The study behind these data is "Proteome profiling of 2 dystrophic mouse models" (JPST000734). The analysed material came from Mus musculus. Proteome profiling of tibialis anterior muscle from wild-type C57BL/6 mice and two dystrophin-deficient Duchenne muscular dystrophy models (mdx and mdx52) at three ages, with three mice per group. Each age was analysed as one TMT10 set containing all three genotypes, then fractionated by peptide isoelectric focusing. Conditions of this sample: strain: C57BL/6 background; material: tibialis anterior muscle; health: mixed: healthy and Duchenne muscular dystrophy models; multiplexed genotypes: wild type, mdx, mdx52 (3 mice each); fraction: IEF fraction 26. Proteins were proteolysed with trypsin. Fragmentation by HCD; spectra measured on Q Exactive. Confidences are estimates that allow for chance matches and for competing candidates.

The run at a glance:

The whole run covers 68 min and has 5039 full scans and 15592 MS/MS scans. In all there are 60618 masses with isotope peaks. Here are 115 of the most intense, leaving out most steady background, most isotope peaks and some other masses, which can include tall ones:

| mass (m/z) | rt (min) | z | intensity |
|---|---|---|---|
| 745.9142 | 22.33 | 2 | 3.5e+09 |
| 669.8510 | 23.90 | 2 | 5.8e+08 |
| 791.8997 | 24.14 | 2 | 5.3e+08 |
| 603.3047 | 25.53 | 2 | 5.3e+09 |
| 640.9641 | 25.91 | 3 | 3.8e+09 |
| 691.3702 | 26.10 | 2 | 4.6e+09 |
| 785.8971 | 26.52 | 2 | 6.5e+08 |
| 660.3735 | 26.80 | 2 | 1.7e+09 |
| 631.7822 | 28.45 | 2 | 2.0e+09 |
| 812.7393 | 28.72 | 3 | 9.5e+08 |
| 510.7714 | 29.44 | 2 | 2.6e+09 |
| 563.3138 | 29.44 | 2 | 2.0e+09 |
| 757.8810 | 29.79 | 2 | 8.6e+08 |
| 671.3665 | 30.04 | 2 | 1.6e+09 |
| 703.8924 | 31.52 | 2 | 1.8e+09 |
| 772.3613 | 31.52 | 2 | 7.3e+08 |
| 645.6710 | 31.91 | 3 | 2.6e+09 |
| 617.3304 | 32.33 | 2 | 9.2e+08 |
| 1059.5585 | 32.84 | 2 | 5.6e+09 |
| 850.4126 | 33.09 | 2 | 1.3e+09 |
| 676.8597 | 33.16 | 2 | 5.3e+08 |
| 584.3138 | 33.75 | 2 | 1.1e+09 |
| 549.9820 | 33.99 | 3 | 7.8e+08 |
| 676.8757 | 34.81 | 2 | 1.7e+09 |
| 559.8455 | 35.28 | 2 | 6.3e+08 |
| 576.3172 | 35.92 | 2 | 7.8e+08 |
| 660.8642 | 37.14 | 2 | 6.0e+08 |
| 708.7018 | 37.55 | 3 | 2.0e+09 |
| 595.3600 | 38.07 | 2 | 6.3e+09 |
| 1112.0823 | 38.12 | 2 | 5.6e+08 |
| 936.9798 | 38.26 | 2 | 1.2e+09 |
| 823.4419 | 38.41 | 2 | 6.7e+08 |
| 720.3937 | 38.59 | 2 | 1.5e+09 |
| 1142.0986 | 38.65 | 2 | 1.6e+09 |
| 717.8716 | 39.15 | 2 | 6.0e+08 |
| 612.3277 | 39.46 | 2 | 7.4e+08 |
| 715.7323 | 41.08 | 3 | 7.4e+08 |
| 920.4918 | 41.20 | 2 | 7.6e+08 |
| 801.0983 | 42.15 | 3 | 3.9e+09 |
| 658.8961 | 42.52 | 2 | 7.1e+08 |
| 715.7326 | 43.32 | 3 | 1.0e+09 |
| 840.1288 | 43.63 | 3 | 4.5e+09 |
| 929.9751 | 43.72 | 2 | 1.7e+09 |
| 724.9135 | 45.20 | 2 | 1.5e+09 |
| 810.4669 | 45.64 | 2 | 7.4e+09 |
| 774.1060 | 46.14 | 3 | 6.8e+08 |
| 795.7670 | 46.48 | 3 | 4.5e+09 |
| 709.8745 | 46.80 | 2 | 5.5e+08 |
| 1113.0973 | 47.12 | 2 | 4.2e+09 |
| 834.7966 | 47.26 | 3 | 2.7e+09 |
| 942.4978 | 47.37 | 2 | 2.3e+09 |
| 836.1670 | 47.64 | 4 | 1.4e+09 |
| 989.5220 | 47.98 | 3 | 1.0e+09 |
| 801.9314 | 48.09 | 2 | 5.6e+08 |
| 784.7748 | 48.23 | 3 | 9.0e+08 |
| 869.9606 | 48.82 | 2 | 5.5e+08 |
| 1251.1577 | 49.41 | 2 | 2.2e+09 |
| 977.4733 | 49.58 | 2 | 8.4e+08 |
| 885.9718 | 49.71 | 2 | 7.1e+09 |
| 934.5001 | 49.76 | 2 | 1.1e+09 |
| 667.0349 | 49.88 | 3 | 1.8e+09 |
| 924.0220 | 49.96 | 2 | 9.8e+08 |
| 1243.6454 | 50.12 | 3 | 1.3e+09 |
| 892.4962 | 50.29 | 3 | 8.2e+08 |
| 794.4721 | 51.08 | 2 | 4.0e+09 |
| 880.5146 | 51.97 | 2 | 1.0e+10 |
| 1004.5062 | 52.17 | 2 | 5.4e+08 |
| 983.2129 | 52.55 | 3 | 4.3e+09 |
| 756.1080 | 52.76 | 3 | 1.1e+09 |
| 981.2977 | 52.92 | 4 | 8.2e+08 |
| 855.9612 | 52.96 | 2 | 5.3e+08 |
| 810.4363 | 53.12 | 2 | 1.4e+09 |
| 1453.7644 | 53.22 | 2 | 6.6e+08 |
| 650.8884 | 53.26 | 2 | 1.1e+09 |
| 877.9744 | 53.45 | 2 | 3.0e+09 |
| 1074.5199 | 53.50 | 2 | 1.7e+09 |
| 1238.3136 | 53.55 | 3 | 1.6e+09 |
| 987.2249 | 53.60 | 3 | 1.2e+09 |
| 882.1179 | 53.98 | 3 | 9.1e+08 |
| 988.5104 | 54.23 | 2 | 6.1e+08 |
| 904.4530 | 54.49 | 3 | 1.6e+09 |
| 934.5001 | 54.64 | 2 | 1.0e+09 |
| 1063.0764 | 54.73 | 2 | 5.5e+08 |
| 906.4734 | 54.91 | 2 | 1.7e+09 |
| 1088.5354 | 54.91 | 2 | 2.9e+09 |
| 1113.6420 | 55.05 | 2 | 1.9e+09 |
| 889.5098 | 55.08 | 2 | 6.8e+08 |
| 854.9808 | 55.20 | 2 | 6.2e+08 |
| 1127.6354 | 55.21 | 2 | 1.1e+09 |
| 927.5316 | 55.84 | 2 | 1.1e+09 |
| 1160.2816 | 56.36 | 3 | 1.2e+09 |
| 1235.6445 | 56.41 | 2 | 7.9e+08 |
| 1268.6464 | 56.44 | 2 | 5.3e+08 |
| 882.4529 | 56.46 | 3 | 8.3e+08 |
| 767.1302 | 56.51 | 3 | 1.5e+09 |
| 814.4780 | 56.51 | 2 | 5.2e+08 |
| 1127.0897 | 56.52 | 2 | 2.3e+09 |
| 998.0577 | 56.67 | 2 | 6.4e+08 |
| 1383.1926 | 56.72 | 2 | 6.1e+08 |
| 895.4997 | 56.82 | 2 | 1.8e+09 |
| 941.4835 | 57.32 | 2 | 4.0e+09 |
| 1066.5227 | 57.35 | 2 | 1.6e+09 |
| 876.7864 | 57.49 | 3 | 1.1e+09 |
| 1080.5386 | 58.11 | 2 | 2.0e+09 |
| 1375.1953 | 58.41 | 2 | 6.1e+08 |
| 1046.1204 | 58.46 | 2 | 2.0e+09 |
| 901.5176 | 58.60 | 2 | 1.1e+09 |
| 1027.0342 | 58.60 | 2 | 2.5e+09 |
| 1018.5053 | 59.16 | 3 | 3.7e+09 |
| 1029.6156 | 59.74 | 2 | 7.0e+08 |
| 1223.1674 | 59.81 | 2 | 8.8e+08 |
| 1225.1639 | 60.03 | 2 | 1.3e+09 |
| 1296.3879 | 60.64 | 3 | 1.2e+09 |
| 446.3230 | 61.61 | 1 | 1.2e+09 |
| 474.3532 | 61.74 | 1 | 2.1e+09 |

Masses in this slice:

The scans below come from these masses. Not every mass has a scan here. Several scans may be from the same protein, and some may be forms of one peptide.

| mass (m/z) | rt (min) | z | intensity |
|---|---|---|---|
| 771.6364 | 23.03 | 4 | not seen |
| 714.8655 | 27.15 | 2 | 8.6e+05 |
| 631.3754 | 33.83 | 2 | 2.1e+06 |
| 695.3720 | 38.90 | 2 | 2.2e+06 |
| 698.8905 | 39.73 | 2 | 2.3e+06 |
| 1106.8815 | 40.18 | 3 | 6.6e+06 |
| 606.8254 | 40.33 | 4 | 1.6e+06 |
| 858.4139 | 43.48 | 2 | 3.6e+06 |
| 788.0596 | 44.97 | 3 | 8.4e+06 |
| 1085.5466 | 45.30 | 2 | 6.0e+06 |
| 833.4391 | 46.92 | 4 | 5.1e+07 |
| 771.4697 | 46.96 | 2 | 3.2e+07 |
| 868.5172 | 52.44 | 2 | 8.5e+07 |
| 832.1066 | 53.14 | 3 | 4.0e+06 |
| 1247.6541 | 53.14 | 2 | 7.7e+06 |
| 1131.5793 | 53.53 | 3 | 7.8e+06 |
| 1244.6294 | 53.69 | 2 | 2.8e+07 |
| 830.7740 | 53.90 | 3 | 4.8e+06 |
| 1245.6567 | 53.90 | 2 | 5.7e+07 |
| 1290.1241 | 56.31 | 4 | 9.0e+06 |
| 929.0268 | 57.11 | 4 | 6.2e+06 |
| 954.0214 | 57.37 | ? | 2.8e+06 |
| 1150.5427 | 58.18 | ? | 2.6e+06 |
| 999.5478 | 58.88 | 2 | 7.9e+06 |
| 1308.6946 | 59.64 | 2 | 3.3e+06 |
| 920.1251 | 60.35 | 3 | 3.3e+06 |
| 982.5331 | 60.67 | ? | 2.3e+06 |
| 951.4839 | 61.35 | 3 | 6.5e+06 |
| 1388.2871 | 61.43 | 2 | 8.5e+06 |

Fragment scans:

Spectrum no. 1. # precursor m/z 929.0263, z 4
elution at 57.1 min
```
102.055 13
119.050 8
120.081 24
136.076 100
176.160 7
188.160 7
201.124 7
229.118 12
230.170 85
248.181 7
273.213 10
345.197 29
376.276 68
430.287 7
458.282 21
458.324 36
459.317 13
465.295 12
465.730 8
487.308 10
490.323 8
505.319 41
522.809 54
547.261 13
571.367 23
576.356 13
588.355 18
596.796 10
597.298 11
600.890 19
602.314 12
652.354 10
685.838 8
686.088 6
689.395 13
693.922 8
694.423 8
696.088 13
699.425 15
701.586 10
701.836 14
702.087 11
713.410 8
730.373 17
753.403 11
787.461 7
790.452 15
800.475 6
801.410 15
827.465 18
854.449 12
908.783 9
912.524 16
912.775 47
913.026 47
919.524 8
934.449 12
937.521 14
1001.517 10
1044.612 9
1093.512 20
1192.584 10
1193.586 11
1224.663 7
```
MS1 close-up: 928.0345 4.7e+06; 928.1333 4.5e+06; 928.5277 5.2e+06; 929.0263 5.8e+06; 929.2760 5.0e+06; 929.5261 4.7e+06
Peaks accounted for: 376.276 y1 +K(tmt) | 490.323 y4^2+ +K(tmt)VM(ox) | 345.197 b1 +(tmt)-D | 458.282 b2 +L | 571.367 b3 +L | 699.425 b4 +Q | 800.475 b5 +T | 459.317 y2-64 | 458.324 y4-64^2+ | 430.287 a2 | 912.524 prec-64^4+ | 102.055 Imm-E | 120.081 Imm-F | 230.170 tag ion | 912.775 prec-64^4+ isotope | 913.026 prec-64^4+ 2nd isotope
Plausible peptides:
  (tmt)-DLLQTELSGFLDVQK(tmt)DADAVDK(tmt)VM(ox)K(tmt) picked at isotope +2, 90%
Protein: Protein S100-A1 (S100a1, P56565)

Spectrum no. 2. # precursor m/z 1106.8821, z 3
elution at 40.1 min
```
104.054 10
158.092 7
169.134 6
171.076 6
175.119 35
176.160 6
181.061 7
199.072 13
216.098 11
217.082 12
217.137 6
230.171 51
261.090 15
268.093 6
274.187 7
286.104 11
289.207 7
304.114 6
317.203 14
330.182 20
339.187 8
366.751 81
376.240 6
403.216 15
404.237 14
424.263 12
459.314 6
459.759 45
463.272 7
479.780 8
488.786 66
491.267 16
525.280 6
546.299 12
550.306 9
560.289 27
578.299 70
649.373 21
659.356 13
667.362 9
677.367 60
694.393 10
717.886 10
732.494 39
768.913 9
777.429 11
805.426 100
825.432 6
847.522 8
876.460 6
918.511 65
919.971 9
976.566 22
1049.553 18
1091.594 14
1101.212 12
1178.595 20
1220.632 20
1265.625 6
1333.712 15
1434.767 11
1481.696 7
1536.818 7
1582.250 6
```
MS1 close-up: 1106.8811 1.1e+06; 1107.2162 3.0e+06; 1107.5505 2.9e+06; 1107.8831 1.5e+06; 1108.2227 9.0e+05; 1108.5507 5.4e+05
Peaks accounted for: 175.119 y1 +R | 274.187 y2 +V | 732.494 y4 +TK(tmt) | 366.751 y4^2+ | 847.522 y5 +D | 424.263 y5^2+ | 976.566 y6 +E | 488.786 y6^2+ | 1091.594 y7 +D | 546.299 y7^2+ | 1220.632 y8 +E | 1333.712 y9 +I | 667.362 y9^2+ | 1434.767 y10 +T | 717.886 y10^2+ | 825.432 y12^2+ +NT | 317.203 b1 +(tmt)-S | 404.237 b2 +S | 491.267 b3 +S | 578.299 b4 +S | 677.367 b5 +V | 805.426 b6 +Q | 918.511 b7 +L | 1049.553 b8 +M | 1178.595 b9 +E | 1265.625 b10 +S | 1481.696 b12 +SE | 158.092 y1-17 | 479.780 y6-18^2+ | 560.289 b4-18 | 659.356 b5-18 | 289.207 a1 | 376.240 a2 | 463.272 a3 | 550.306 a4 | 649.373 a5 | 777.429 a6 | 1101.212 prec-17^3+ | 199.072 int(ES-18) | 216.098 int(TN) | 217.082 int(ES) | 261.090 int(ME) | 286.104 int(ESS-18) | 304.114 int(ESS) | 459.314 int(TK(tmt)) | 104.054 Imm-M | 230.171 tag ion
Plausible peptides:
  (tmt)-SSSSVQLMESSESTNTTIEDEDTK(tmt)VR, 99%
Protein: Isoform Alpha KAP of Calcium/calmodulin-dependent protein kinase type II subunit alpha (Camk2a, P11798-2)

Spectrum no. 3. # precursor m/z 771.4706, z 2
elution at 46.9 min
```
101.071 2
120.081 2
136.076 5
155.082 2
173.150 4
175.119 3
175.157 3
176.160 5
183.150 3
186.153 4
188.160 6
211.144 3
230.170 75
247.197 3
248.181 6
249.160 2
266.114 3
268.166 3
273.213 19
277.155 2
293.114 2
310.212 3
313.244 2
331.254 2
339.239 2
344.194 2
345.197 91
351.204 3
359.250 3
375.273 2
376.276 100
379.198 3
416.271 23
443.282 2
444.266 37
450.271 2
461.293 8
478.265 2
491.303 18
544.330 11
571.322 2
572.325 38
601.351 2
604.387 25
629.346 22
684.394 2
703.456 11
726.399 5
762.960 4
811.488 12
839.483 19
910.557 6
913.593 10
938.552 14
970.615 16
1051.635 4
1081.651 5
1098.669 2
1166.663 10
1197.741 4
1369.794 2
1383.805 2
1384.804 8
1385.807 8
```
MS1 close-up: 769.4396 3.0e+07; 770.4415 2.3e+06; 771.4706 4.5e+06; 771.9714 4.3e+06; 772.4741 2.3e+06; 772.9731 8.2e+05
Peaks accounted for: 376.276 y1 +K(tmt) | 491.303 y2 +D | 604.387 y3 +L | 703.456 y4 +V | 913.593 y6 +PL | 970.615 y7 +G | 1098.669 y8 +Q | 1197.741 y9 +V | 345.197 b1 +(tmt)-D | 444.266 b2 +V | 572.325 b3 +Q | 629.346 b4 +G | 726.399 b5 +P | 839.483 b6 +L | 938.552 b7 +V | 1051.635 b8 +L | 1166.663 b9 +D | 359.250 y1-17 | 1081.651 y8-17 | 416.271 a2 | 544.330 a3 | 601.351 a4 | 811.488 a6 | 910.557 a7 | 762.960 prec-17^2+ | 155.082 int(GP) | 183.150 int(PL-28) | 211.144 int(PL) | 268.166 int(GPL) | 310.212 int(PLV) | 101.071 Imm-Q | 230.170 tag ion
Plausible peptides:
  (tmt)-DVQGPLVLDK(tmt), 99%
Protein: Complex I intermediate-associated protein 30, mitochondrial (Ndufaf1, Q9CWX2)

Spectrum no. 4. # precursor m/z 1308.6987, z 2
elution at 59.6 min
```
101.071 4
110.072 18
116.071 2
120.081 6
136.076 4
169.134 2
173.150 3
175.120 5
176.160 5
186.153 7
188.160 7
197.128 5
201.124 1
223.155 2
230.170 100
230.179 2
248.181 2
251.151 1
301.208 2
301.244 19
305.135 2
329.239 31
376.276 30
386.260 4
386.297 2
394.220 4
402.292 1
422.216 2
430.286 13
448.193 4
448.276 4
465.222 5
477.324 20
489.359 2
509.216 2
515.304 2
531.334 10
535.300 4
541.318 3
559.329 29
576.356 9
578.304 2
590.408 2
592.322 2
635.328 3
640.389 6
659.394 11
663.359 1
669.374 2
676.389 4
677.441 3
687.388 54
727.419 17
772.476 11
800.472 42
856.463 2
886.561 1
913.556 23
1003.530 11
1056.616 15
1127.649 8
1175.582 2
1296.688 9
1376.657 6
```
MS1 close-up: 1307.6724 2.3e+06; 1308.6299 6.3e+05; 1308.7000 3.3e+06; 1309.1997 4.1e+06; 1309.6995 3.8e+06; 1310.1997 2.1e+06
Peaks accounted for: 376.276 y1 +K(tmt) | 477.324 y2 +T | 640.389 y3 +Y | 727.419 y4 +S | 856.463 y5 +E | 1003.530 y6 +F | 1175.582 y8 +GD | 1376.657 y10 +SN | 329.239 b1 +(tmt)-V | 430.286 b2 +T | 559.329 b3 +E | 687.388 b4 +Q | 800.472 b5 +L | 913.556 b6 +I | 1056.616 b7 +E(me) | 1127.649 b8 +A | 541.318 b3-18 | 669.374 b4-18 | 301.244 a1 | 402.292 a2 | 531.334 a3 | 659.394 a4 | 772.476 a5 | 201.124 int(IS) | 101.071 Imm-Q | 120.081 Imm-F | 136.076 Imm-Y | 230.170 tag ion
Plausible peptides:
  (tmt)-VTEQLIE(me)AISNGDFESYTK(tmt), 90%
Protein: Isoform Alpha KAP of Calcium/calmodulin-dependent protein kinase type II subunit alpha (Camk2a, P11798-2) (or a close relative)

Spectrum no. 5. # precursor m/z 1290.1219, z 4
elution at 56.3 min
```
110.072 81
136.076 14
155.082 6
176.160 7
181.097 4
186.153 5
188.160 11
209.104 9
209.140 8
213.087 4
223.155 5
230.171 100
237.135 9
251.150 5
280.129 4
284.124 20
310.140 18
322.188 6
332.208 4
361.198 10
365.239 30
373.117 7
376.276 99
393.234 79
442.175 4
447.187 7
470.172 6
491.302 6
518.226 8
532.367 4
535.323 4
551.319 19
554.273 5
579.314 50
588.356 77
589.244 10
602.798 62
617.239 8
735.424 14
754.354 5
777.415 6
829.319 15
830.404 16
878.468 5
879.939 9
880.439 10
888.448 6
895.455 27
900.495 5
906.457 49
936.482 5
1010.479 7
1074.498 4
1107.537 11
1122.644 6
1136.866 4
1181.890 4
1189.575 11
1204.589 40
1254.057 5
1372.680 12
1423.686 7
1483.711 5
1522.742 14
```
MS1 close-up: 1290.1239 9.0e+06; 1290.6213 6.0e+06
Peaks accounted for: 376.276 y1 +K(tmt) | 491.302 y2 +D | 588.356 y3 +P | 735.424 y4 +F | 895.455 y5 +C(cam) | 1010.479 y6 +D | 1107.537 y7 +P | 554.273 y7^2+ | 1204.589 y8 +P | 602.798 y8^2+ | 1372.680 y10 +PA | 393.234 b1 +(tmt)-Y | 579.314 b2 +W | 777.415 b4 +PT | 906.457 b5 +E | 1189.575 b8 +PGE | 1423.686 b10 +YA | 1522.742 b11 +V | 830.404 b12^2+ +H | 879.939 b13^2+ +V | 936.482 b14^2+ +I | 1074.498 b25^3+ | 1483.711 y11-17 | 888.448 b5-18 | 365.239 a1 | 551.319 a2 | 878.468 a5 | 155.082 int(PG) | 209.104 int(AH) | 209.140 int(VH-28) | 213.087 int(PD) | 223.155 int(HI-28) | 237.135 int(VH) | 251.150 int(HI) | 284.124 int(EPG) | 310.140 int(PPD) | 322.188 int(IAH) | 373.117 int(PDC(cam)) | 447.187 int(PGEY) | 470.172 int(PPDC(cam)) | 518.226 int(PGEYA) | 617.239 int(PPDC(cam)F) | 110.072 Imm-H | 136.076 Imm-Y | 230.171 tag ion | 880.439 b13^2+ isotope
Plausible peptides:
  (tmt)-YWPTEPGEYAVHVIC(cam)DDEDIRDSPFIAHIQPAPPDC(cam)FPDK(tmt) picked at isotope +2, 80%
  (tmt)-YWPTEPGEYAVHVIC(cam)DDEDIRDSPFIAHIQ(deam)PAPPDC(cam)FPDK(tmt) picked at isotope +1, 20%
Deamidation and a 13C precursor both add about 1 Da.
Protein: Filamin-C (Flnc, Q8VHX6)

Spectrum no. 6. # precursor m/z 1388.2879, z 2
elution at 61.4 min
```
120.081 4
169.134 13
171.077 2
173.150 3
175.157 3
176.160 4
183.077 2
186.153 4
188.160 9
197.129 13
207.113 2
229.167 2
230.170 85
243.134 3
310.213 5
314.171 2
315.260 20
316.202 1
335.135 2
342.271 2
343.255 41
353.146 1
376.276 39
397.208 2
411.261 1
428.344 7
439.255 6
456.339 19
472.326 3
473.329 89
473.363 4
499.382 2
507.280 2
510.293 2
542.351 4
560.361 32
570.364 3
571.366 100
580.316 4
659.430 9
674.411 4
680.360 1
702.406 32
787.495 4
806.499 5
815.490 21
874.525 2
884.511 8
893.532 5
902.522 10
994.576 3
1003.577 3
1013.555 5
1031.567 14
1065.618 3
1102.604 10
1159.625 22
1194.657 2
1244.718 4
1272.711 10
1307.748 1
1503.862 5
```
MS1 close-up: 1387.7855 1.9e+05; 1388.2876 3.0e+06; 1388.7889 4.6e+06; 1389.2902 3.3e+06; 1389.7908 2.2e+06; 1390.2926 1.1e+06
Peaks accounted for: 376.276 y1 +K(tmt) | 473.329 y2 +P | 560.361 y3 +S | 659.430 y4 +V | 806.499 y5 +F | 893.532 y6 +S | 994.576 y7 +T | 1065.618 y8 +A | 1194.657 y9 +E | 1307.748 y10 +I | 1503.862 y12 +PV | 343.255 b1 +(tmt)-L | 456.339 b2 +I | 571.366 b3 +D | 702.406 b4 +M | 815.490 b5 +L | 902.522 b6 +S | 1031.567 b7 +E | 1102.604 b8 +A | 1159.625 b9 +G | 1272.711 b10 +L | 542.351 y3-18 | 884.511 b6-18 | 1013.555 b7-18 | 315.260 a1 | 428.344 a2 | 674.411 a4 | 787.495 a5 | 874.525 a6 | 1003.577 a7 | 1244.718 a10 | 169.134 int(PV-28) | 197.129 int(PV) | 243.134 int(IE) | 310.213 int(LPV) | 314.171 int(IEA) | 439.255 int(PVIE) | 510.293 int(PVIEA) | 120.081 Imm-F | 230.170 tag ion
Plausible peptides:
  (tmt)-LIDMLSEAGLPVIEATSFVSPK(tmt), 99%
Protein: Hydroxymethylglutaryl-CoA lyase, mitochondrial (Hmgcl, P38060)

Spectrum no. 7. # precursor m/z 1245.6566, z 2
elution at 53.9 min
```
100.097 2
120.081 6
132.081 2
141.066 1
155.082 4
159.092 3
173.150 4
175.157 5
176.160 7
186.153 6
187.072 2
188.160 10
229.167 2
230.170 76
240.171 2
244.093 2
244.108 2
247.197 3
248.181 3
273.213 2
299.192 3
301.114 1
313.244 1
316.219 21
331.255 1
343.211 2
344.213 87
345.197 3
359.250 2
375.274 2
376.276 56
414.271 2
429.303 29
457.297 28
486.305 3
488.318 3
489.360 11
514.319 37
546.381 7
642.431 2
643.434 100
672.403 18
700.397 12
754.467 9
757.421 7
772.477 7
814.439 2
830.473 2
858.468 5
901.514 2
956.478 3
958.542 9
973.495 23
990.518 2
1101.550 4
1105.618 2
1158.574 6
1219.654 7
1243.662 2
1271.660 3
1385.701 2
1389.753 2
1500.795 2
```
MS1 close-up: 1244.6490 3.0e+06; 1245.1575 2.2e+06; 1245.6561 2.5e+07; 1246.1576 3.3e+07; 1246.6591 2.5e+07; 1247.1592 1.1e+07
Peaks accounted for: 376.276 y1 +K(tmt) | 489.360 y2 +I | 546.381 y3 +G | 643.434 y4 +P | 772.477 y5 +E | 901.514 y6 +E | 958.542 y7 +G | 1105.618 y8 +F | 1219.654 y10 +GG | 1389.753 y12 +GI | 344.213 b1 +(tmt)-N | 457.297 b2 +I | 514.319 b3 +G | 700.397 b4 +W | 757.421 b5 +G | 858.468 b6 +T | 973.495 b7 +D | 1101.550 b8 +Q | 1158.574 b9 +G | 1271.660 b10 +I | 1385.701 b12 +GG | 359.250 y1-17 | 754.467 y5-18 | 1500.795 y13-17 | 316.219 a1 | 429.303 a2 | 672.403 a4 | 830.473 a6 | 1243.662 a10 | 155.082 int(PG) | 187.072 int(GE) | 244.093 int(DQ) | 244.108 int(GW) | 301.114 int(DQG) | 120.081 Imm-F | 159.092 Imm-W | 230.170 tag ion
Plausible peptides:
  (tmt)-NIGWGTDQGIGGFGEEPGIK(tmt), 99%
Protein: Immediate early response 3-interacting protein 1 (Ier3ip1, Q9CR20)

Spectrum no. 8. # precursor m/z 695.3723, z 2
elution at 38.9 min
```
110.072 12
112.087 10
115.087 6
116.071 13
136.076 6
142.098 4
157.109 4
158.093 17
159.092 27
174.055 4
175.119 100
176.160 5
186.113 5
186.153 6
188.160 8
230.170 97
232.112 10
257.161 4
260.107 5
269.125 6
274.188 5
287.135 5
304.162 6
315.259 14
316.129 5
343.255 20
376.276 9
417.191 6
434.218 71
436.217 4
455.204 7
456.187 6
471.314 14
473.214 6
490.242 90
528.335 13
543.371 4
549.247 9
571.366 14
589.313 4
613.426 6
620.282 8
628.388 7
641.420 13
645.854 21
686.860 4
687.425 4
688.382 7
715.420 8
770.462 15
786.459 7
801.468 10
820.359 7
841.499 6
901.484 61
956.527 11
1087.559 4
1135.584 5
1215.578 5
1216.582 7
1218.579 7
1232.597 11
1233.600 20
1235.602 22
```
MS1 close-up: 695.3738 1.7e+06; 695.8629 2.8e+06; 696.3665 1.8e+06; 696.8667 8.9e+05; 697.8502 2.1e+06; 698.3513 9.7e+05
Peaks accounted for: 175.119 y1 +R | 274.188 y2 +V | 434.218 y3 +C(cam) | 549.247 y4 +N(deam) | 620.282 y5 +A | 343.255 b1 +(tmt)-L | 471.314 b2 +Q | 528.335 b3 +G | 641.420 b4 +L | 770.462 b5 +E | 841.499 b6 +A | 956.527 b7 +N(deam) | 157.109 y1-18 | 158.093 y1-17 | 257.161 y2-17 | 417.191 y3-17 | 315.259 a1 | 613.426 a4 | 686.860 prec-17^2+ | 112.087 Imm-R-17 | 230.170 tag ion
Plausible peptides:
  (tmt)-LQGLEAN(deam)C(cam)VR, 99%
Protein: Pre-B-cell leukemia transcription factor-interacting protein 1 (Pbxip1, Q3TVI8)

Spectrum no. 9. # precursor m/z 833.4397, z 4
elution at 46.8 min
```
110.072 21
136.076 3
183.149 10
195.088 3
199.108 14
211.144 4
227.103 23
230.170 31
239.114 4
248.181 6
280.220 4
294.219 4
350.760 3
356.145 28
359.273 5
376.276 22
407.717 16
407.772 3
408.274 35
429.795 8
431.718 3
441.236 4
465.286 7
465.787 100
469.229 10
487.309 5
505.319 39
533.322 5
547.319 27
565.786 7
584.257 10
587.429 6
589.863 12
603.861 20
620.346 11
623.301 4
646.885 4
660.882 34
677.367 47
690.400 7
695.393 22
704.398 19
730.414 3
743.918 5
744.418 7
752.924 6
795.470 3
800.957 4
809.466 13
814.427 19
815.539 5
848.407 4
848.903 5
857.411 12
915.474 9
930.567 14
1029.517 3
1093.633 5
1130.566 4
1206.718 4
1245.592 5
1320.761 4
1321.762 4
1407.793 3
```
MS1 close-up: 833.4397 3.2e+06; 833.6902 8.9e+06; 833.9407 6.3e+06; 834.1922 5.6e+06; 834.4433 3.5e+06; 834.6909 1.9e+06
Peaks accounted for: 376.276 y1 +K(tmt) | 505.319 y2 +E | 620.346 y3 +D | 677.367 y4 +G | 814.427 y5 +H | 407.717 y5^2+ | 915.474 y6 +T | 1029.517 y7 +N | 1130.566 y8 +T | 565.786 y8^2+ | 1245.592 y9 +D | 623.301 y9^2+ | 857.411 y13^2+ | 587.429 b1 +(tmt)-K(tmt) | 294.219 b1^2+ | 350.760 b2^2+ +L | 815.539 b3 +D | 408.274 b3^2+ | 930.567 b4 +D | 465.787 b4^2+ | 1093.633 b5 +Y | 547.319 b5^2+ | 1206.718 b6 +L | 603.861 b6^2+ | 1320.761 b7 +N | 660.882 b7^2+ | 1407.793 b8 +S | 704.398 b8^2+ | 752.924 b9^2+ +P | 809.466 b10^2+ +L | 487.309 y2-18 | 848.407 y13-18^2+ | 848.903 y13-17^2+ | 695.393 b8-18^2+ | 743.918 b9-18^2+ | 744.418 b9-17^2+ | 800.957 b10-17^2+ | 183.149 int(PL-28) | 195.088 int(HG) | 199.108 int(PE-28) | 211.144 int(PL) | 227.103 int(PE) | 239.114 int(TH) | 356.145 int(PEE) | 469.229 int(LPEE) | 584.257 int(PEEID) | 110.072 Imm-H | 136.076 Imm-Y | 230.170 tag ion | 1321.762 b7 isotope
Plausible peptides:
  (tmt)-K(tmt)LDDYLNSPLPEEIDTNTHGDEK(tmt), 99%
Protein: Chloride intracellular channel protein 5 (Clic5, Q8BXK9)

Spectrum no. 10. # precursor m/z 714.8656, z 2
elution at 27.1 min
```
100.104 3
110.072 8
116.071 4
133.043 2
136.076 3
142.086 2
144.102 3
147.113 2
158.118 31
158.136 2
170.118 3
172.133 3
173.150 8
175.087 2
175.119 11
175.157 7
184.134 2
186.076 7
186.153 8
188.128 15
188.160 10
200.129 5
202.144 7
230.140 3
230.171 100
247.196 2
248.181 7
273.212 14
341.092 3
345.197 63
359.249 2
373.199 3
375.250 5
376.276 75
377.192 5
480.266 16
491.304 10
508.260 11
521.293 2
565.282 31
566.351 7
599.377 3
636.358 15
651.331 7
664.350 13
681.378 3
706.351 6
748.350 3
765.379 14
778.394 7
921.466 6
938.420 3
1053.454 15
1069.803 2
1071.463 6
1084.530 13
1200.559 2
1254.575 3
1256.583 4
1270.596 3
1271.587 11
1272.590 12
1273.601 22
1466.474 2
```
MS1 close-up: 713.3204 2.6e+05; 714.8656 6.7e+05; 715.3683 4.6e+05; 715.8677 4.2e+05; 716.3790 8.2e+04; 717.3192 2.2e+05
Peaks accounted for: 376.276 y1 +K(tmt) | 491.304 y2 +D | 651.331 y3 +C(cam) | 765.379 y4 +N | 921.466 y6 +GV | 1084.530 y7 +Y | 345.197 b1 +(tmt)-D | 508.260 b2 +Y | 565.282 b3 +G | 664.350 b4 +V | 778.394 b5 +N | 938.420 b6 +C(cam) | 1053.454 b7 +D | 359.249 y1-17 | 748.350 y4-17 | 480.266 a2 | 636.358 a4 | 706.351 prec-17^2+ | 133.043 Imm-C(cam) | 136.076 Imm-Y | 230.171 tag ion
Plausible peptides:
  (tmt)-DYGVNC(cam)DK(tmt), 99%
Protein: Transcription elongation factor A protein 3 (Tcea3, P23881)

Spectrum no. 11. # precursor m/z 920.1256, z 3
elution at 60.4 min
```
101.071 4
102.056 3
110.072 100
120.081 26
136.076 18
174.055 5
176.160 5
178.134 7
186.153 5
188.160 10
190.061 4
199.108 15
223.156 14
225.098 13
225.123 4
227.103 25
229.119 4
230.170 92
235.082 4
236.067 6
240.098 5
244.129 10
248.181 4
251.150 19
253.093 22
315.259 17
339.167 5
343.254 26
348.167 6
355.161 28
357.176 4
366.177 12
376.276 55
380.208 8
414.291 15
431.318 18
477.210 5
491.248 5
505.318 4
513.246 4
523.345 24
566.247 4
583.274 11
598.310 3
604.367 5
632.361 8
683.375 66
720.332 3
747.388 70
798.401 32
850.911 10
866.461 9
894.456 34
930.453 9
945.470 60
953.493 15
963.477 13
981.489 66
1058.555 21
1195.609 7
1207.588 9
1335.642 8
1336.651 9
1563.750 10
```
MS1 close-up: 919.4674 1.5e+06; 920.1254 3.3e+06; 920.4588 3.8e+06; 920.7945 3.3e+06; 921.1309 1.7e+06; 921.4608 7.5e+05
Peaks accounted for: 376.276 y1 +K(tmt) | 523.345 y2 +F | 683.375 y3 +C(cam) | 798.401 y4 +D | 945.470 y5 +F | 1058.555 y6 +L | 1195.609 y7 +H | 598.310 y7^2+ | 343.254 b1 +(tmt)-L | 414.291 b2 +A | 632.361 b3 +W(diox) | 747.388 b4 +D | 894.456 b5 +F | 981.489 b6 +S | 1207.588 b8 +PE | 1335.642 b9 +Q | 1563.750 b11 +LD | 850.911 b12^2+ +H | 963.477 b6-18 | 315.259 a1 | 604.367 a3 | 866.461 a5 | 953.493 a6 | 199.108 int(PE-28) | 223.156 int(HL-28) | 225.098 int(DH-28) | 227.103 int(PE) | 229.119 int(LD) | 251.150 int(HL) | 253.093 int(DH) | 355.161 int(PEQ) | 357.176 int(QLD) | 366.177 int(LDH) | 513.246 int(DHLF) | 583.274 int(PEQLD) | 720.332 int(PEQLDH) | 101.071 Imm-Q | 102.056 Imm-E | 110.072 Imm-H | 120.081 Imm-F | 230.170 tag ion | 1336.651 b9 isotope
Plausible peptides:
  (tmt)-LAW(diox)DFSPEQLDHLFDC(cam)FK(tmt), 90%
Protein: Ubiquitin carboxyl-terminal hydrolase 9X (Usp9x, P70398)

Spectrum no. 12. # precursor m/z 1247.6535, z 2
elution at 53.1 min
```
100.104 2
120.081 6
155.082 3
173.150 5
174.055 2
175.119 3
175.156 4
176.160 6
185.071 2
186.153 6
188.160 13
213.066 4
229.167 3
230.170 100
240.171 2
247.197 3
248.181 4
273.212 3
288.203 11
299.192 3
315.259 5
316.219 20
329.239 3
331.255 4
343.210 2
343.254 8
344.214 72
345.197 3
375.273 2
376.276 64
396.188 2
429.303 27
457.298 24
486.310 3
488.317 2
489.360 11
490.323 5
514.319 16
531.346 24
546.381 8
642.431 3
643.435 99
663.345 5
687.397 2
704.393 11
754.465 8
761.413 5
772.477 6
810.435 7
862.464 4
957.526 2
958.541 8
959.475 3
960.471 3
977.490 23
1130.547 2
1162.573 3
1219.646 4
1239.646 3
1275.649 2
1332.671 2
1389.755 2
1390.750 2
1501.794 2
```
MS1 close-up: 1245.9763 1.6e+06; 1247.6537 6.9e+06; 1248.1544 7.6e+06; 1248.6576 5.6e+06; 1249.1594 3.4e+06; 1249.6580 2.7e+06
Relative to scan 7, the neutral mass is about 3.99 Da heavier. Recurring here: scan 7's y1, y2, y3, y4, y5, y7, y10 and y12. Shifted by that mass: scan 7's b4 to 704.393, b5 to 761.413, b6 to 862.464, b7 to 977.490, b9 to 1162.573.
Peaks accounted for: 376.276 y1 +K(tmt) | 489.360 y2 +I | 546.381 y3 +G | 643.435 y4 +P | 772.477 y5 +E | 958.541 y7 +GE | 1219.646 y10 +GGF | 1389.755 y12 +GI | 344.214 b1 +(tmt)-N | 457.298 b2 +I | 514.319 b3 +G | 704.393 b4 +W(kyn) | 761.413 b5 +G | 862.464 b6 +T | 977.490 b7 +D | 1162.573 b9 +QG | 1275.649 b10 +I | 1332.671 b11 +G | 754.465 y5-18 | 959.475 b7-18 | 960.471 b7-17 | 316.219 a1 | 429.303 a2 | 155.082 int(PG) | 120.081 Imm-F | 230.170 tag ion | 1390.750 y12 isotope
Plausible peptides:
  (tmt)-NIGW(kyn)GTDQGIGGFGEEPGIK(tmt), 90%
Protein: Immediate early response 3-interacting protein 1 (Ier3ip1, Q9CR20)

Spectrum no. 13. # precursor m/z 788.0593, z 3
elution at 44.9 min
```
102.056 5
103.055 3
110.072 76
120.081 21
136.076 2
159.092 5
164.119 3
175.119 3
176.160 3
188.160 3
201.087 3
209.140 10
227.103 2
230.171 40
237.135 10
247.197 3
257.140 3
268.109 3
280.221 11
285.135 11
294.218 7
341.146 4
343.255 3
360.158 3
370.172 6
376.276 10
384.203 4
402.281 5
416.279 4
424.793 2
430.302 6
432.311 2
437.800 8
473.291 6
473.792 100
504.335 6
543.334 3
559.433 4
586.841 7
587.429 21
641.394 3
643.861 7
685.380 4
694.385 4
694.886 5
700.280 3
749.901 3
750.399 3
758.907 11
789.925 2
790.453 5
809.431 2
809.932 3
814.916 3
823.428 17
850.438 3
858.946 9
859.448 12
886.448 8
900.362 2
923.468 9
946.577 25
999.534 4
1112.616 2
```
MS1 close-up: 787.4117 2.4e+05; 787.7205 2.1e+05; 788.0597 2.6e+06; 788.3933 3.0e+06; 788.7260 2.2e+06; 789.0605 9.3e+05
Peaks accounted for: 370.172 y3 +HVD | 587.429 b1 +(tmt)-K(tmt) | 294.218 b1^2+ | 416.279 b3^2+ +PF | 946.577 b4 +D | 473.792 b4^2+ | 586.841 b6^2+ +PE | 643.861 b7^2+ +N | 694.385 b8^2+ +T | 758.907 b9^2+ +E | 823.428 b10^2+ +E | 858.946 b11^2+ +A | 923.468 b12^2+ +E | 700.280 y12-17^2+ | 685.380 b8-18^2+ | 749.901 b9-18^2+ | 750.399 b9-17^2+ | 814.916 b10-17^2+ | 850.438 b11-17^2+ | 559.433 a1 | 201.087 int(EA) | 209.140 int(HV-28) | 227.103 int(PE) | 237.135 int(HV) | 257.140 int(FH-28) | 285.135 int(FH) | 341.146 int(PEN) | 360.158 int(PFD) | 384.203 int(FHV) | 102.056 Imm-E | 110.072 Imm-H | 120.081 Imm-F | 230.171 tag ion | 694.886 b8^2+ isotope | 859.448 b11^2+ isotope
Plausible peptides:
  (tmt)-K(tmt)PFDPENTEEAEFHVD, 99%
Protein: Alpha-1-antitrypsin 1-1 (Serpina1a, P07758) (or a close relative)

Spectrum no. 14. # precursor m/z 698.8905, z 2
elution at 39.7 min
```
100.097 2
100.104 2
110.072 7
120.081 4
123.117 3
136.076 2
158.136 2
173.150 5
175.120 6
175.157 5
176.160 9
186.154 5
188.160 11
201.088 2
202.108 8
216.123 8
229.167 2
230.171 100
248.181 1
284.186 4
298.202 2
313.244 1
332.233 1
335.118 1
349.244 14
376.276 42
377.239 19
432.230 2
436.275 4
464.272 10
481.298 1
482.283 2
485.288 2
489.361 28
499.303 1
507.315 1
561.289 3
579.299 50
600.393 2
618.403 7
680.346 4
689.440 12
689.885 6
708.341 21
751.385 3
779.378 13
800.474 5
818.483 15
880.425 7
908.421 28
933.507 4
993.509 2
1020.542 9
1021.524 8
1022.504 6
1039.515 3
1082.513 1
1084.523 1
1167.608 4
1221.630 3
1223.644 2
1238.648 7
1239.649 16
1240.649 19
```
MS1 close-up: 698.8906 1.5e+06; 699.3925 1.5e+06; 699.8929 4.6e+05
Peaks accounted for: 376.276 y1 +K(tmt) | 489.361 y2 +L | 618.403 y3 +E | 689.440 y4 +A | 818.483 y5 +E | 933.507 y6 +D | 1020.542 y7 +S | 377.239 b1 +(tmt)-F | 464.272 b2 +S | 579.299 b3 +D | 708.341 b4 +E | 779.378 b5 +A | 908.421 b6 +E | 600.393 y3-18 | 800.474 y5-18 | 561.289 b3-18 | 349.244 a1 | 436.275 a2 | 680.346 a4 | 751.385 a5 | 880.425 a6 | 689.885 prec-18^2+ | 201.088 int(EA) | 120.081 Imm-F | 230.171 tag ion
Plausible peptides:
  (tmt)-FSDEAELK(tmt), 99%
Protein: Neogenin (Neo1, P97798)

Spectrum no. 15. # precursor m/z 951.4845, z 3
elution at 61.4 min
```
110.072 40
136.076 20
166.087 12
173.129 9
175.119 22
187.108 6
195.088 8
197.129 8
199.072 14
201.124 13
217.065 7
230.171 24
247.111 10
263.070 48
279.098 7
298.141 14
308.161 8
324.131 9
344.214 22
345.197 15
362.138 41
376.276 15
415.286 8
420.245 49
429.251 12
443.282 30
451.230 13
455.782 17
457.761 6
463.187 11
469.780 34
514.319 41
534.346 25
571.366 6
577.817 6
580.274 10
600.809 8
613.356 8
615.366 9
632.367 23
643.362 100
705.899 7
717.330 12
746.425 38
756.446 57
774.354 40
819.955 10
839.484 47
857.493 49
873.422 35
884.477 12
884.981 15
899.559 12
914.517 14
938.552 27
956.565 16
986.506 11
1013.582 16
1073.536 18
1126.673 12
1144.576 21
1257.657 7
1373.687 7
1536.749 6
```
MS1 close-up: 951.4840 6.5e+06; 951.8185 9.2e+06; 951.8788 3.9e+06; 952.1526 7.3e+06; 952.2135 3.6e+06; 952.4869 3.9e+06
Peaks accounted for: 175.119 y1 +R | 451.230 y3 +FE | 580.274 y4 +E | 717.330 y5 +H | 774.354 y6 +G | 873.422 y7 +V | 986.506 y8 +L | 1073.536 y9 +S | 1144.576 y10 +A | 1257.657 y11 +I | 344.214 b1 +(tmt)-N | 443.282 b2 +V | 514.319 b3 +A | 643.362 b4 +E | 756.446 b5 +L | 857.493 b6 +T | 956.565 b7 +V | 839.484 b6-18 | 938.552 b7-18 | 415.286 a2 | 615.366 a4 | 173.129 int(TV-28) | 195.088 int(GH) | 201.124 int(TV) | 247.111 int(VM(ox)) | 263.070 int(M(ox)D) | 279.098 int(YD) | 324.131 int(GHE) | 362.138 int(VM(ox)D) | 463.187 int(TVM(ox)D) | 110.072 Imm-H | 136.076 Imm-Y | 230.171 tag ion
Plausible peptides:
  (tmt)-NVAELTVM(ox)DVYDIASLVGHEFER, 99%
Protein: RILP-like protein 1 (Rilpl1, Q9JJC6)
Likely co-fragmented peptide: (tmt)-DILATNGVIHFIDELLIPDSAK(tmt)/3 at m/z 951.55, with 376.276 y1 | 534.346 y3 | 571.366 b3 | 746.425 y5 | 914.517 b7 | 1013.582 b8 | 1126.673 b9

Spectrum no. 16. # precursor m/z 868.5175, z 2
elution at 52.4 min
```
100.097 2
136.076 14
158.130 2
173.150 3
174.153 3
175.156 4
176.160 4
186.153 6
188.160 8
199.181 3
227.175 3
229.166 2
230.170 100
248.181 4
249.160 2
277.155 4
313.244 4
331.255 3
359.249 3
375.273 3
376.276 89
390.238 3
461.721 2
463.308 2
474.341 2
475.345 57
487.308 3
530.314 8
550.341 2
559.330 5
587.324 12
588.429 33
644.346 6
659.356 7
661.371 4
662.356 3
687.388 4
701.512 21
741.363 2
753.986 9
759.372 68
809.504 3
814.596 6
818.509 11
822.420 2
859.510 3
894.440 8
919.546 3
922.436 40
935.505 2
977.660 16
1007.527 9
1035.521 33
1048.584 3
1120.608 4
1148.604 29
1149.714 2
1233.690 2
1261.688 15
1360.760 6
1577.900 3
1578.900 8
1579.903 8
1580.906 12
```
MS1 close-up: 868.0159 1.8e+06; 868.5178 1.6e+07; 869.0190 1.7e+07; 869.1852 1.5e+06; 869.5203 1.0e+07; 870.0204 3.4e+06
Peaks accounted for: 376.276 y1 +K(tmt) | 475.345 y2 +V | 588.429 y3 +I | 701.512 y4 +L | 814.596 y5 +I | 977.660 y6 +Y | 1149.714 y8 +GD | 587.324 b2 +(tmt)-EK(succ) | 644.346 b3 +G | 759.372 b4 +D | 922.436 b5 +Y | 461.721 b5^2+ | 1035.521 b6 +I | 1148.604 b7 +L | 1261.688 b8 +I | 1360.760 b9 +V | 359.249 y1-17 | 741.363 b4-18 | 559.330 a2 | 894.440 a5 | 1007.527 a6 | 1120.608 a7 | 1233.690 a8 | 859.510 prec-18^2+ | 199.181 int(IL-28) | 227.175 int(IL) | 249.160 int(YI-28) | 277.155 int(YI) | 390.238 int(YIL) | 136.076 Imm-Y | 230.170 tag ion
Plausible peptides:
  (tmt)-EK(succ)GDYILIVK(tmt), 90%
Protein: Filamin-C (Flnc, Q8VHX6)

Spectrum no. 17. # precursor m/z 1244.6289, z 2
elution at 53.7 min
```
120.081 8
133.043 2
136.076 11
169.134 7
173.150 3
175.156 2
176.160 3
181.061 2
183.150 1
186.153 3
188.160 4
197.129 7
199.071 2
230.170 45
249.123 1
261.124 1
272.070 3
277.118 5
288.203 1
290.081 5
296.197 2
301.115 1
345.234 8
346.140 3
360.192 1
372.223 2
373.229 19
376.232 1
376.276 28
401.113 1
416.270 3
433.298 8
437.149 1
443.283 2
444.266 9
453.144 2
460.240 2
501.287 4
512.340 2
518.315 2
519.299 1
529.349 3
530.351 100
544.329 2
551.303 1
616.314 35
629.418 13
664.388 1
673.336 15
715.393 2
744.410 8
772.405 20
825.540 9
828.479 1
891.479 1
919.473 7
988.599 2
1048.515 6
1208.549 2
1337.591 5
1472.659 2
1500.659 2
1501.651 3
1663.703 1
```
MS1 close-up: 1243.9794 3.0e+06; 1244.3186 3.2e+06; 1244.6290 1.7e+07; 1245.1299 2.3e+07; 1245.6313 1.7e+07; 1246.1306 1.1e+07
Peaks accounted for: 376.276 y1 +K(tmt) | 433.298 y2 +G | 530.351 y3 +P | 629.418 y4 +V | 825.540 y6 +PV | 988.599 y7 +Y | 373.229 b1 +(tmt)-E(me) | 444.266 b2 +A | 501.287 b3 +G | 616.314 b4 +D | 673.336 b5 +G | 772.405 b6 +V | 919.473 b7 +F | 1048.515 b8 +E | 1208.549 b9 +C(cam) | 1337.591 b10 +E | 1500.659 b11 +Y | 1663.703 b12 +Y | 512.340 y3-18 | 345.234 a1 | 416.270 a2 | 744.410 a6 | 891.479 a7 | 1472.659 a11 | 169.134 int(PV-28) | 197.129 int(PV) | 249.123 int(FE-28) | 261.124 int(YP) | 272.070 int(EC(cam)-18) | 277.118 int(FE) | 290.081 int(EC(cam)) | 296.197 int(PVV) | 301.115 int(AGDG) | 360.192 int(YPV) | 437.149 int(FEC(cam)) | 453.144 int(C(cam)EY) | 120.081 Imm-F | 133.043 Imm-C(cam) | 136.076 Imm-Y | 230.170 tag ion | 1501.651 b11 isotope
Plausible peptides:
  (tmt)-E(me)AGDGVFEC(cam)EYYPVVPGK(tmt), 90%
Protein: Filamin-C (Flnc, Q8VHX6)

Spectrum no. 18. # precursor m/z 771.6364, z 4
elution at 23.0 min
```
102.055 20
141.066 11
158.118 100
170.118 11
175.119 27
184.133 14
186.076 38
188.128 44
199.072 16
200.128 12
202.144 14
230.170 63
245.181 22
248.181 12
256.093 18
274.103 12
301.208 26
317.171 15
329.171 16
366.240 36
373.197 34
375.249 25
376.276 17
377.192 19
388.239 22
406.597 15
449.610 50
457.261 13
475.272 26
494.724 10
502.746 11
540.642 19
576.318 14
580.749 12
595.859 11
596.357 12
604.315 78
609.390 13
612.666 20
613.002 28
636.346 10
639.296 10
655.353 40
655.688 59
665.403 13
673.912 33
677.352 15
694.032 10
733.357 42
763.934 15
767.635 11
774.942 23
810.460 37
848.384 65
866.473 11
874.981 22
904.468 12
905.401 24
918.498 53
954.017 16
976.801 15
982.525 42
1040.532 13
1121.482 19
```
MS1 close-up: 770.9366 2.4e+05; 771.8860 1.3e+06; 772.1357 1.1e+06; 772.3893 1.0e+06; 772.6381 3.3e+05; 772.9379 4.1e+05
Peaks accounted for: 175.119 y1 +R | 366.240 y5^2+ | 609.390 y7^2+ +K(tmt)E | 406.597 y7^3+ | 673.912 y8^2+ +E | 449.610 y8^3+ | 774.942 y10^2+ +SD | 810.460 y11^2+ +A | 540.642 y11^3+ | 874.981 y12^2+ +E | 918.498 y13^2+ +S | 612.666 y13^3+ | 954.017 y14^2+ +A | 636.346 y14^3+ | 982.525 y15^2+ +G | 655.353 y15^3+ | 301.208 b1 +(tmt)-A | 388.239 b2 +S | 475.272 b3 +S | 604.315 b4 +E | 733.357 b5 +E | 848.384 b6 +D | 905.401 b7 +G | 665.403 y8-17^2+ | 866.473 y12-17^2+ | 457.261 b3-18 | 576.318 a4 | 256.093 int(DGT-18) | 274.103 int(DGT) | 102.055 Imm-E | 230.170 tag ion | 613.002 y13^3+ isotope | 655.688 y15^3+ isotope
Plausible peptides:
  (tmt)-ASSEEDGTNGASEASDEK(tmt)EAAGK(tmt)R, 99%
Protein: Very-long-chain (3R)-3-hydroxyacyl-CoA dehydratase 1 (Hacd1, Q9QY80)

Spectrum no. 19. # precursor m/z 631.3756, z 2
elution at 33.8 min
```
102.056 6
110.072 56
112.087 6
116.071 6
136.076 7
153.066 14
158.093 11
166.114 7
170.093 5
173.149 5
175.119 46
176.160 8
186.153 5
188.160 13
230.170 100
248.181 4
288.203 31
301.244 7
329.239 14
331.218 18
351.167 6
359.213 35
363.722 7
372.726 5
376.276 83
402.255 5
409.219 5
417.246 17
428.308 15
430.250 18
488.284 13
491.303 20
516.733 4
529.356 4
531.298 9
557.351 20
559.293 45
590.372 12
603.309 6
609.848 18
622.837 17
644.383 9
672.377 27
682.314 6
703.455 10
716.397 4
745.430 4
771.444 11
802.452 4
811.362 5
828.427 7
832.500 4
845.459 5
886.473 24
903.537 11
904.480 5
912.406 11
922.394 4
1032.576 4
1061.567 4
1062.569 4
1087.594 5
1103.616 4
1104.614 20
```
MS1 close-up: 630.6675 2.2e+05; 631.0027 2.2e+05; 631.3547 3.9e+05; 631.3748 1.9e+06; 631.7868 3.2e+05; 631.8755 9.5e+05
Peaks accounted for: 376.276 y1 +K(tmt) | 491.303 y2 +D | 590.372 y3 +V | 703.455 y4 +L | 832.500 y5 +E | 903.537 y6 +A | 359.213 b1 +(tmt)-E | 430.250 b2 +A | 559.293 b3 +E | 672.377 b4 +L | 771.444 b5 +V | 886.473 b6 +D | 331.218 a1 | 402.255 a2 | 531.298 a3 | 644.383 a4 | 102.056 Imm-E | 230.170 tag ion
Plausible peptides:
  (tmt)-EAELVDK(tmt), 99%
Protein: Receptor-interacting serine/threonine-protein kinase 3 (Ripk3, Q9QZL0)

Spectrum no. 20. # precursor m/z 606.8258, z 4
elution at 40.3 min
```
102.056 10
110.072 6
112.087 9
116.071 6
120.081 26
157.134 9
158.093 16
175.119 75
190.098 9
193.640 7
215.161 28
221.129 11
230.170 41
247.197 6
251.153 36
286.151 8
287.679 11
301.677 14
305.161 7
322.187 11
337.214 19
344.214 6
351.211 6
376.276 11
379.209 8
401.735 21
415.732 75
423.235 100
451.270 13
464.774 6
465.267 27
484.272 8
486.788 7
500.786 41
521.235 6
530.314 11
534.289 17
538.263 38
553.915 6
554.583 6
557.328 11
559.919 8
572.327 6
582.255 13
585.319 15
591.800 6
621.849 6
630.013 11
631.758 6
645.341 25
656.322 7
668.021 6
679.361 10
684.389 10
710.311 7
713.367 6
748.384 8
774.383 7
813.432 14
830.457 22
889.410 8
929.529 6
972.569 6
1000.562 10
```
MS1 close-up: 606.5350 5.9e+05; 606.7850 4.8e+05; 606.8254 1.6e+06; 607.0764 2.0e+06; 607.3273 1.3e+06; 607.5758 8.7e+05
Peaks accounted for: 175.119 y1 +R | 322.187 y2 +F | 423.235 y3 +T | 538.263 y4 +N(deam) | 710.311 y6 +GD | 534.289 y7^2+ +K(tmt) | 591.800 y8^2+ +D | 656.322 y9^2+ +E | 748.384 y11^2+ +AL | 193.640 b1^2+ +(tmt)-R | 251.153 b2^2+ +D | 301.677 b3^2+ +T | 351.211 b4^2+ +V | 830.457 b5 +E | 415.732 b5^2+ | 929.529 b6 +V | 465.267 b6^2+ | 1000.562 b7 +A | 500.786 b7^2+ | 557.328 b8^2+ +L | 621.849 b9^2+ +E | 679.361 b10^2+ +D | 572.327 b11^3+ +K(tmt) | 668.021 b14^3+ +GDN(deam) | 158.093 y1-17 | 305.161 y2-17 | 521.235 y4-17 | 484.272 b2-17 | 585.319 b3-17 | 684.389 b4-17 | 813.432 b5-17 | 972.569 a7 | 530.314 int(DK(tmt)G) | 645.341 int(DK(tmt)GD) | 102.056 Imm-E | 112.087 Imm-R-17 | 120.081 Imm-F | 230.170 tag ion
Plausible peptides:
  (tmt)-RDTVEVALEDK(tmt)GDN(deam)TFR, 99%
Protein: Filamin-C (Flnc, Q8VHX6)

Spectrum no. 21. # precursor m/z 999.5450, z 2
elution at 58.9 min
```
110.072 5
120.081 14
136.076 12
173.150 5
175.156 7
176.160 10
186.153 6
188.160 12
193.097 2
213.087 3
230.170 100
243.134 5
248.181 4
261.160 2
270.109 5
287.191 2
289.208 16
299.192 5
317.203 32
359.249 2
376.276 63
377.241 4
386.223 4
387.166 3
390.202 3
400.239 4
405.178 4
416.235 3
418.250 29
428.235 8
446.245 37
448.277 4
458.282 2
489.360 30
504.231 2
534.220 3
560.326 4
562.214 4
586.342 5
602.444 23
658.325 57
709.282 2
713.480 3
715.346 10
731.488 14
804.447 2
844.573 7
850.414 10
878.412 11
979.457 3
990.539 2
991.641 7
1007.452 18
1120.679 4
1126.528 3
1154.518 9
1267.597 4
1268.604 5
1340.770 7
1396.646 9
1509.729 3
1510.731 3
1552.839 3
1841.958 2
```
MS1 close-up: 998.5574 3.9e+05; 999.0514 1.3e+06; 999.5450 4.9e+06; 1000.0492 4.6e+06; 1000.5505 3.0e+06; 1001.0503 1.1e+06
Peaks accounted for: no assignments
Plausible peptides: no confident match

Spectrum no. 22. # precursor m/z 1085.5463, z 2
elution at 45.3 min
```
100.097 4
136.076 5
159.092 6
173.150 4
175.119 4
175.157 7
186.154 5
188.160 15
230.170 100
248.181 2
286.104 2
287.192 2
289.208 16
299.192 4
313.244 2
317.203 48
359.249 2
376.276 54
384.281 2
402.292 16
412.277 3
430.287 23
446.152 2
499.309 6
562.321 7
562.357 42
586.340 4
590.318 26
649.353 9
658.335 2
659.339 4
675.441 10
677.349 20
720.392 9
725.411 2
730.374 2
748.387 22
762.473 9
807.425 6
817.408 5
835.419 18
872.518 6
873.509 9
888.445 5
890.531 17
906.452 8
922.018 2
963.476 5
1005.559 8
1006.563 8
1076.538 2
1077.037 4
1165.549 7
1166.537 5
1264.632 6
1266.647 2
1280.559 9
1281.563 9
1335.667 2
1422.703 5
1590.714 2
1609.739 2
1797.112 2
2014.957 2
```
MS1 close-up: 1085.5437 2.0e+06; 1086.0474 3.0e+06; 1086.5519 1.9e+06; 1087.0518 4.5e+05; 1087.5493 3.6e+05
Peaks accounted for: 376.276 y1 +K(tmt) | 562.357 y2 +W | 675.441 y3 +L | 762.473 y4 +S | 890.531 y5 +Q | 1005.559 y6 +D | 1264.632 y9 +GSD | 1335.667 y10 +A | 1422.703 y11 +S | 317.203 b1 +(tmt)-S | 430.287 b2 +L | 590.318 b3 +C(cam) | 677.349 b4 +S | 748.387 b5 +A | 835.419 b6 +S | 906.452 b7 +A | 963.476 b8 +G | 1280.559 b11 +SDD | 359.249 y1-17 | 872.518 y5-18 | 873.509 y5-17 | 412.277 b2-18 | 659.339 b4-18 | 730.374 b5-18 | 817.408 b6-18 | 888.445 b7-18 | 289.208 a1 | 402.292 a2 | 562.321 a3 | 649.353 a4 | 720.392 a5 | 807.425 a6 | 1076.538 prec-18^2+ | 1077.037 prec-17^2+ | 446.152 int(SDDQ) | 159.092 Imm-W | 230.170 tag ion | 1006.563 y6 isotope | 1281.563 b11 isotope
Plausible peptides:
  (tmt)-SLC(cam)SASAGSDDQSLWK(tmt), 99%
Protein: Stromal interaction molecule 1 (Stim1, A0A1B0GQZ3)

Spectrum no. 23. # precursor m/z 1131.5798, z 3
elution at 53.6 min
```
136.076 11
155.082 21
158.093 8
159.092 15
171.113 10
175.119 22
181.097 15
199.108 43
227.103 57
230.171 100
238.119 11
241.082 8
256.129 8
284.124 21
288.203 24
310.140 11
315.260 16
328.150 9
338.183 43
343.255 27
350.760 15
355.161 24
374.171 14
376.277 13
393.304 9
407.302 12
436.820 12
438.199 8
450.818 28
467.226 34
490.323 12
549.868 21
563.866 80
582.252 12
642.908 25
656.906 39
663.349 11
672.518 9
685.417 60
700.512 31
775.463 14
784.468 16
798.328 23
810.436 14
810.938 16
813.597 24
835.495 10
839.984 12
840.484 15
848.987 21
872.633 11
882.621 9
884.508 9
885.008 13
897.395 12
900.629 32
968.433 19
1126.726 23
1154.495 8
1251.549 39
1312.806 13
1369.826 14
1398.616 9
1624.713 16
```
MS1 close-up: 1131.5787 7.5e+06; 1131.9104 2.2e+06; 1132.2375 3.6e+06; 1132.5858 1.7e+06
Peaks accounted for: 175.119 y1 +R | 338.183 y2 +Y | 467.226 y3 +E | 582.252 y4 +D | 798.328 y6 +SE | 897.395 y7 +V | 968.433 y8 +A | 1154.495 y10 +GE | 1251.549 y11 +P | 1398.616 y12 +F | 1624.713 y14 +PE | 343.255 b1 +(tmt)-L | 700.512 b2 +K(tmt) | 350.760 b2^2+ | 813.597 b3 +L | 407.302 b3^2+ | 900.629 b4 +S | 450.818 b4^2+ | 1126.726 b6 +PE | 563.866 b6^2+ | 1312.806 b7 +W | 656.906 b7^2+ | 1369.826 b8 +G | 685.417 b8^2+ | 784.468 b10^2+ +PT | 848.987 b11^2+ +E | 884.508 b12^2+ +A | 158.093 y1-17 | 882.621 b4-18 | 775.463 b10-18^2+ | 839.984 b11-18^2+ | 315.260 a1 | 672.518 a2 | 872.633 a4 | 155.082 int(GP) | 171.113 int(AV) | 181.097 int(PT-18) | 199.108 int(PT) | 227.103 int(PE) | 238.119 int(GPT-18) | 256.129 int(GPT) | 284.124 int(PGE) | 310.140 int(PTE-18) | 328.150 int(PTE) | 355.161 int(PGEA) | 374.171 int(PEF) | 136.076 Imm-Y | 159.092 Imm-W | 230.171 tag ion | 840.484 b11-18^2+ isotope | 885.008 b12^2+ isotope
Plausible peptides:
  (tmt)-LK(tmt)LSPEWGPTEAPEFPGEAVSEDEYR picked at isotope +1, 99%
Protein: Obscurin (Obscn, A2AAJ9)

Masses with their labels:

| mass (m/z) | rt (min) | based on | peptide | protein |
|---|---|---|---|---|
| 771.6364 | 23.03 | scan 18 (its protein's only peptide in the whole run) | (tmt)-ASSEEDGTNGASEASDEK(tmt)EAAGK(tmt)R | Hacd1 (rests on one peptide) |
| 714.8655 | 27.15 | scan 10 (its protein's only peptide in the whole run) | (tmt)-DYGVNC(cam)DK(tmt) | Tcea3 (rests on one peptide) |
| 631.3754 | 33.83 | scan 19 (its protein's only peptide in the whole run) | (tmt)-EAELVDK(tmt) | Ripk3 (rests on one peptide) |
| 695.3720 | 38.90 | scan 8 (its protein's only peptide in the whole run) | (tmt)-LQGLEAN(deam)C(cam)VR | Pbxip1 (rests on one peptide) |
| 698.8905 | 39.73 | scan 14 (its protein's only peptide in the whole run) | (tmt)-FSDEAELK(tmt) | Neo1 (rests on one peptide) |
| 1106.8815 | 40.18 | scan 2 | (tmt)-SSSSVQLMESSESTNTTIEDEDTK(tmt)VR | Camk2a |
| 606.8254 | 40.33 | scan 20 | (tmt)-RDTVEVALEDK(tmt)GDN(deam)TFR | Flnc |
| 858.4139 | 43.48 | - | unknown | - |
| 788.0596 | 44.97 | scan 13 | (tmt)-K(tmt)PFDPENTEEAEFHVD | Serpina1a (or a close relative) |
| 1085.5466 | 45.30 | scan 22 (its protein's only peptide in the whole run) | (tmt)-SLC(cam)SASAGSDDQSLWK(tmt) | Stim1 (rests on one peptide) |
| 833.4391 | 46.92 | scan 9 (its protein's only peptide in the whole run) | (tmt)-K(tmt)LDDYLNSPLPEEIDTNTHGDEK(tmt) | Clic5 (rests on one peptide) |
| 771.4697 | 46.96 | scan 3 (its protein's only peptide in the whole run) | (tmt)-DVQGPLVLDK(tmt) | Ndufaf1 (rests on one peptide) |
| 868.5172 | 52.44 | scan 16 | (tmt)-EK(succ)GDYILIVK(tmt) | Flnc |
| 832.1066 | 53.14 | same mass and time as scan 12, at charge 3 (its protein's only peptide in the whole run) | (tmt)-NIGW(kyn)GTDQGIGGFGEEPGIK(tmt) | Ier3ip1 (rests on one peptide) |
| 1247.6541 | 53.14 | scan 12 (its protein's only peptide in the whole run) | (tmt)-NIGW(kyn)GTDQGIGGFGEEPGIK(tmt) | Ier3ip1 (rests on one peptide) |
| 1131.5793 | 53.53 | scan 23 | (tmt)-LK(tmt)LSPEWGPTEAPEFPGEAVSEDEYR picked at isotope +1 | Obscn |
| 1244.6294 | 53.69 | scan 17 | (tmt)-E(me)AGDGVFEC(cam)EYYPVVPGK(tmt) | Flnc |
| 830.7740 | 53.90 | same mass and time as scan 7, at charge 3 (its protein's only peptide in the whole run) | (tmt)-NIGWGTDQGIGGFGEEPGIK(tmt) | Ier3ip1 (rests on one peptide) |
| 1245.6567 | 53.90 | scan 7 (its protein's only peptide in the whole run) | (tmt)-NIGWGTDQGIGGFGEEPGIK(tmt) | Ier3ip1 (rests on one peptide) |
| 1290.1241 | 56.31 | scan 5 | (tmt)-YWPTEPGEYAVHVIC(cam)DDEDIRDSPFIAHIQPAPPDC(cam)FPDK(tmt) picked at isotope +2 (uncertain) | Flnc |
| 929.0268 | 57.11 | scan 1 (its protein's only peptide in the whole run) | (tmt)-DLLQTELSGFLDVQK(tmt)DADAVDK(tmt)VM(ox)K(tmt) picked at isotope +2 | S100a1 (rests on one peptide) |
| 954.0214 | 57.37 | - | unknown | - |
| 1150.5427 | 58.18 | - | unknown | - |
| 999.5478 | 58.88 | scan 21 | unknown | - |
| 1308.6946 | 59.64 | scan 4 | (tmt)-VTEQLIE(me)AISNGDFESYTK(tmt) | Camk2a (or a close relative) |
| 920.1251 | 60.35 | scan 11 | (tmt)-LAW(diox)DFSPEQLDHLFDC(cam)FK(tmt) | Usp9x |
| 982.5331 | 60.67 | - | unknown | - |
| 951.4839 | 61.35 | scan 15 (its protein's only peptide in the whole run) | (tmt)-NVAELTVM(ox)DVYDIASLVGHEFER | Rilpl1 (rests on one peptide) |
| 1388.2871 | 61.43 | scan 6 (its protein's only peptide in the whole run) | (tmt)-LIDMLSEAGLPVIEATSFVSPK(tmt) | Hmgcl (rests on one peptide) |

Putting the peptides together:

- Scans 2 and 4: 2 peptides of Isoform Alpha KAP of Calcium/calmodulin-dependent protein kinase type II subunit alpha (Camk2a, P11798-2). These scans cover residues 43-68 and 75-93 of its 200 residues. 1 of the peptides could also come from a close relative.
- Scans 5, 16, 17 and 20: 4 peptides of Filamin-C (Flnc, Q8VHX6). These scans cover residues 422-438, 528-545, 631-670 and 2701-2710 of its 2726 residues.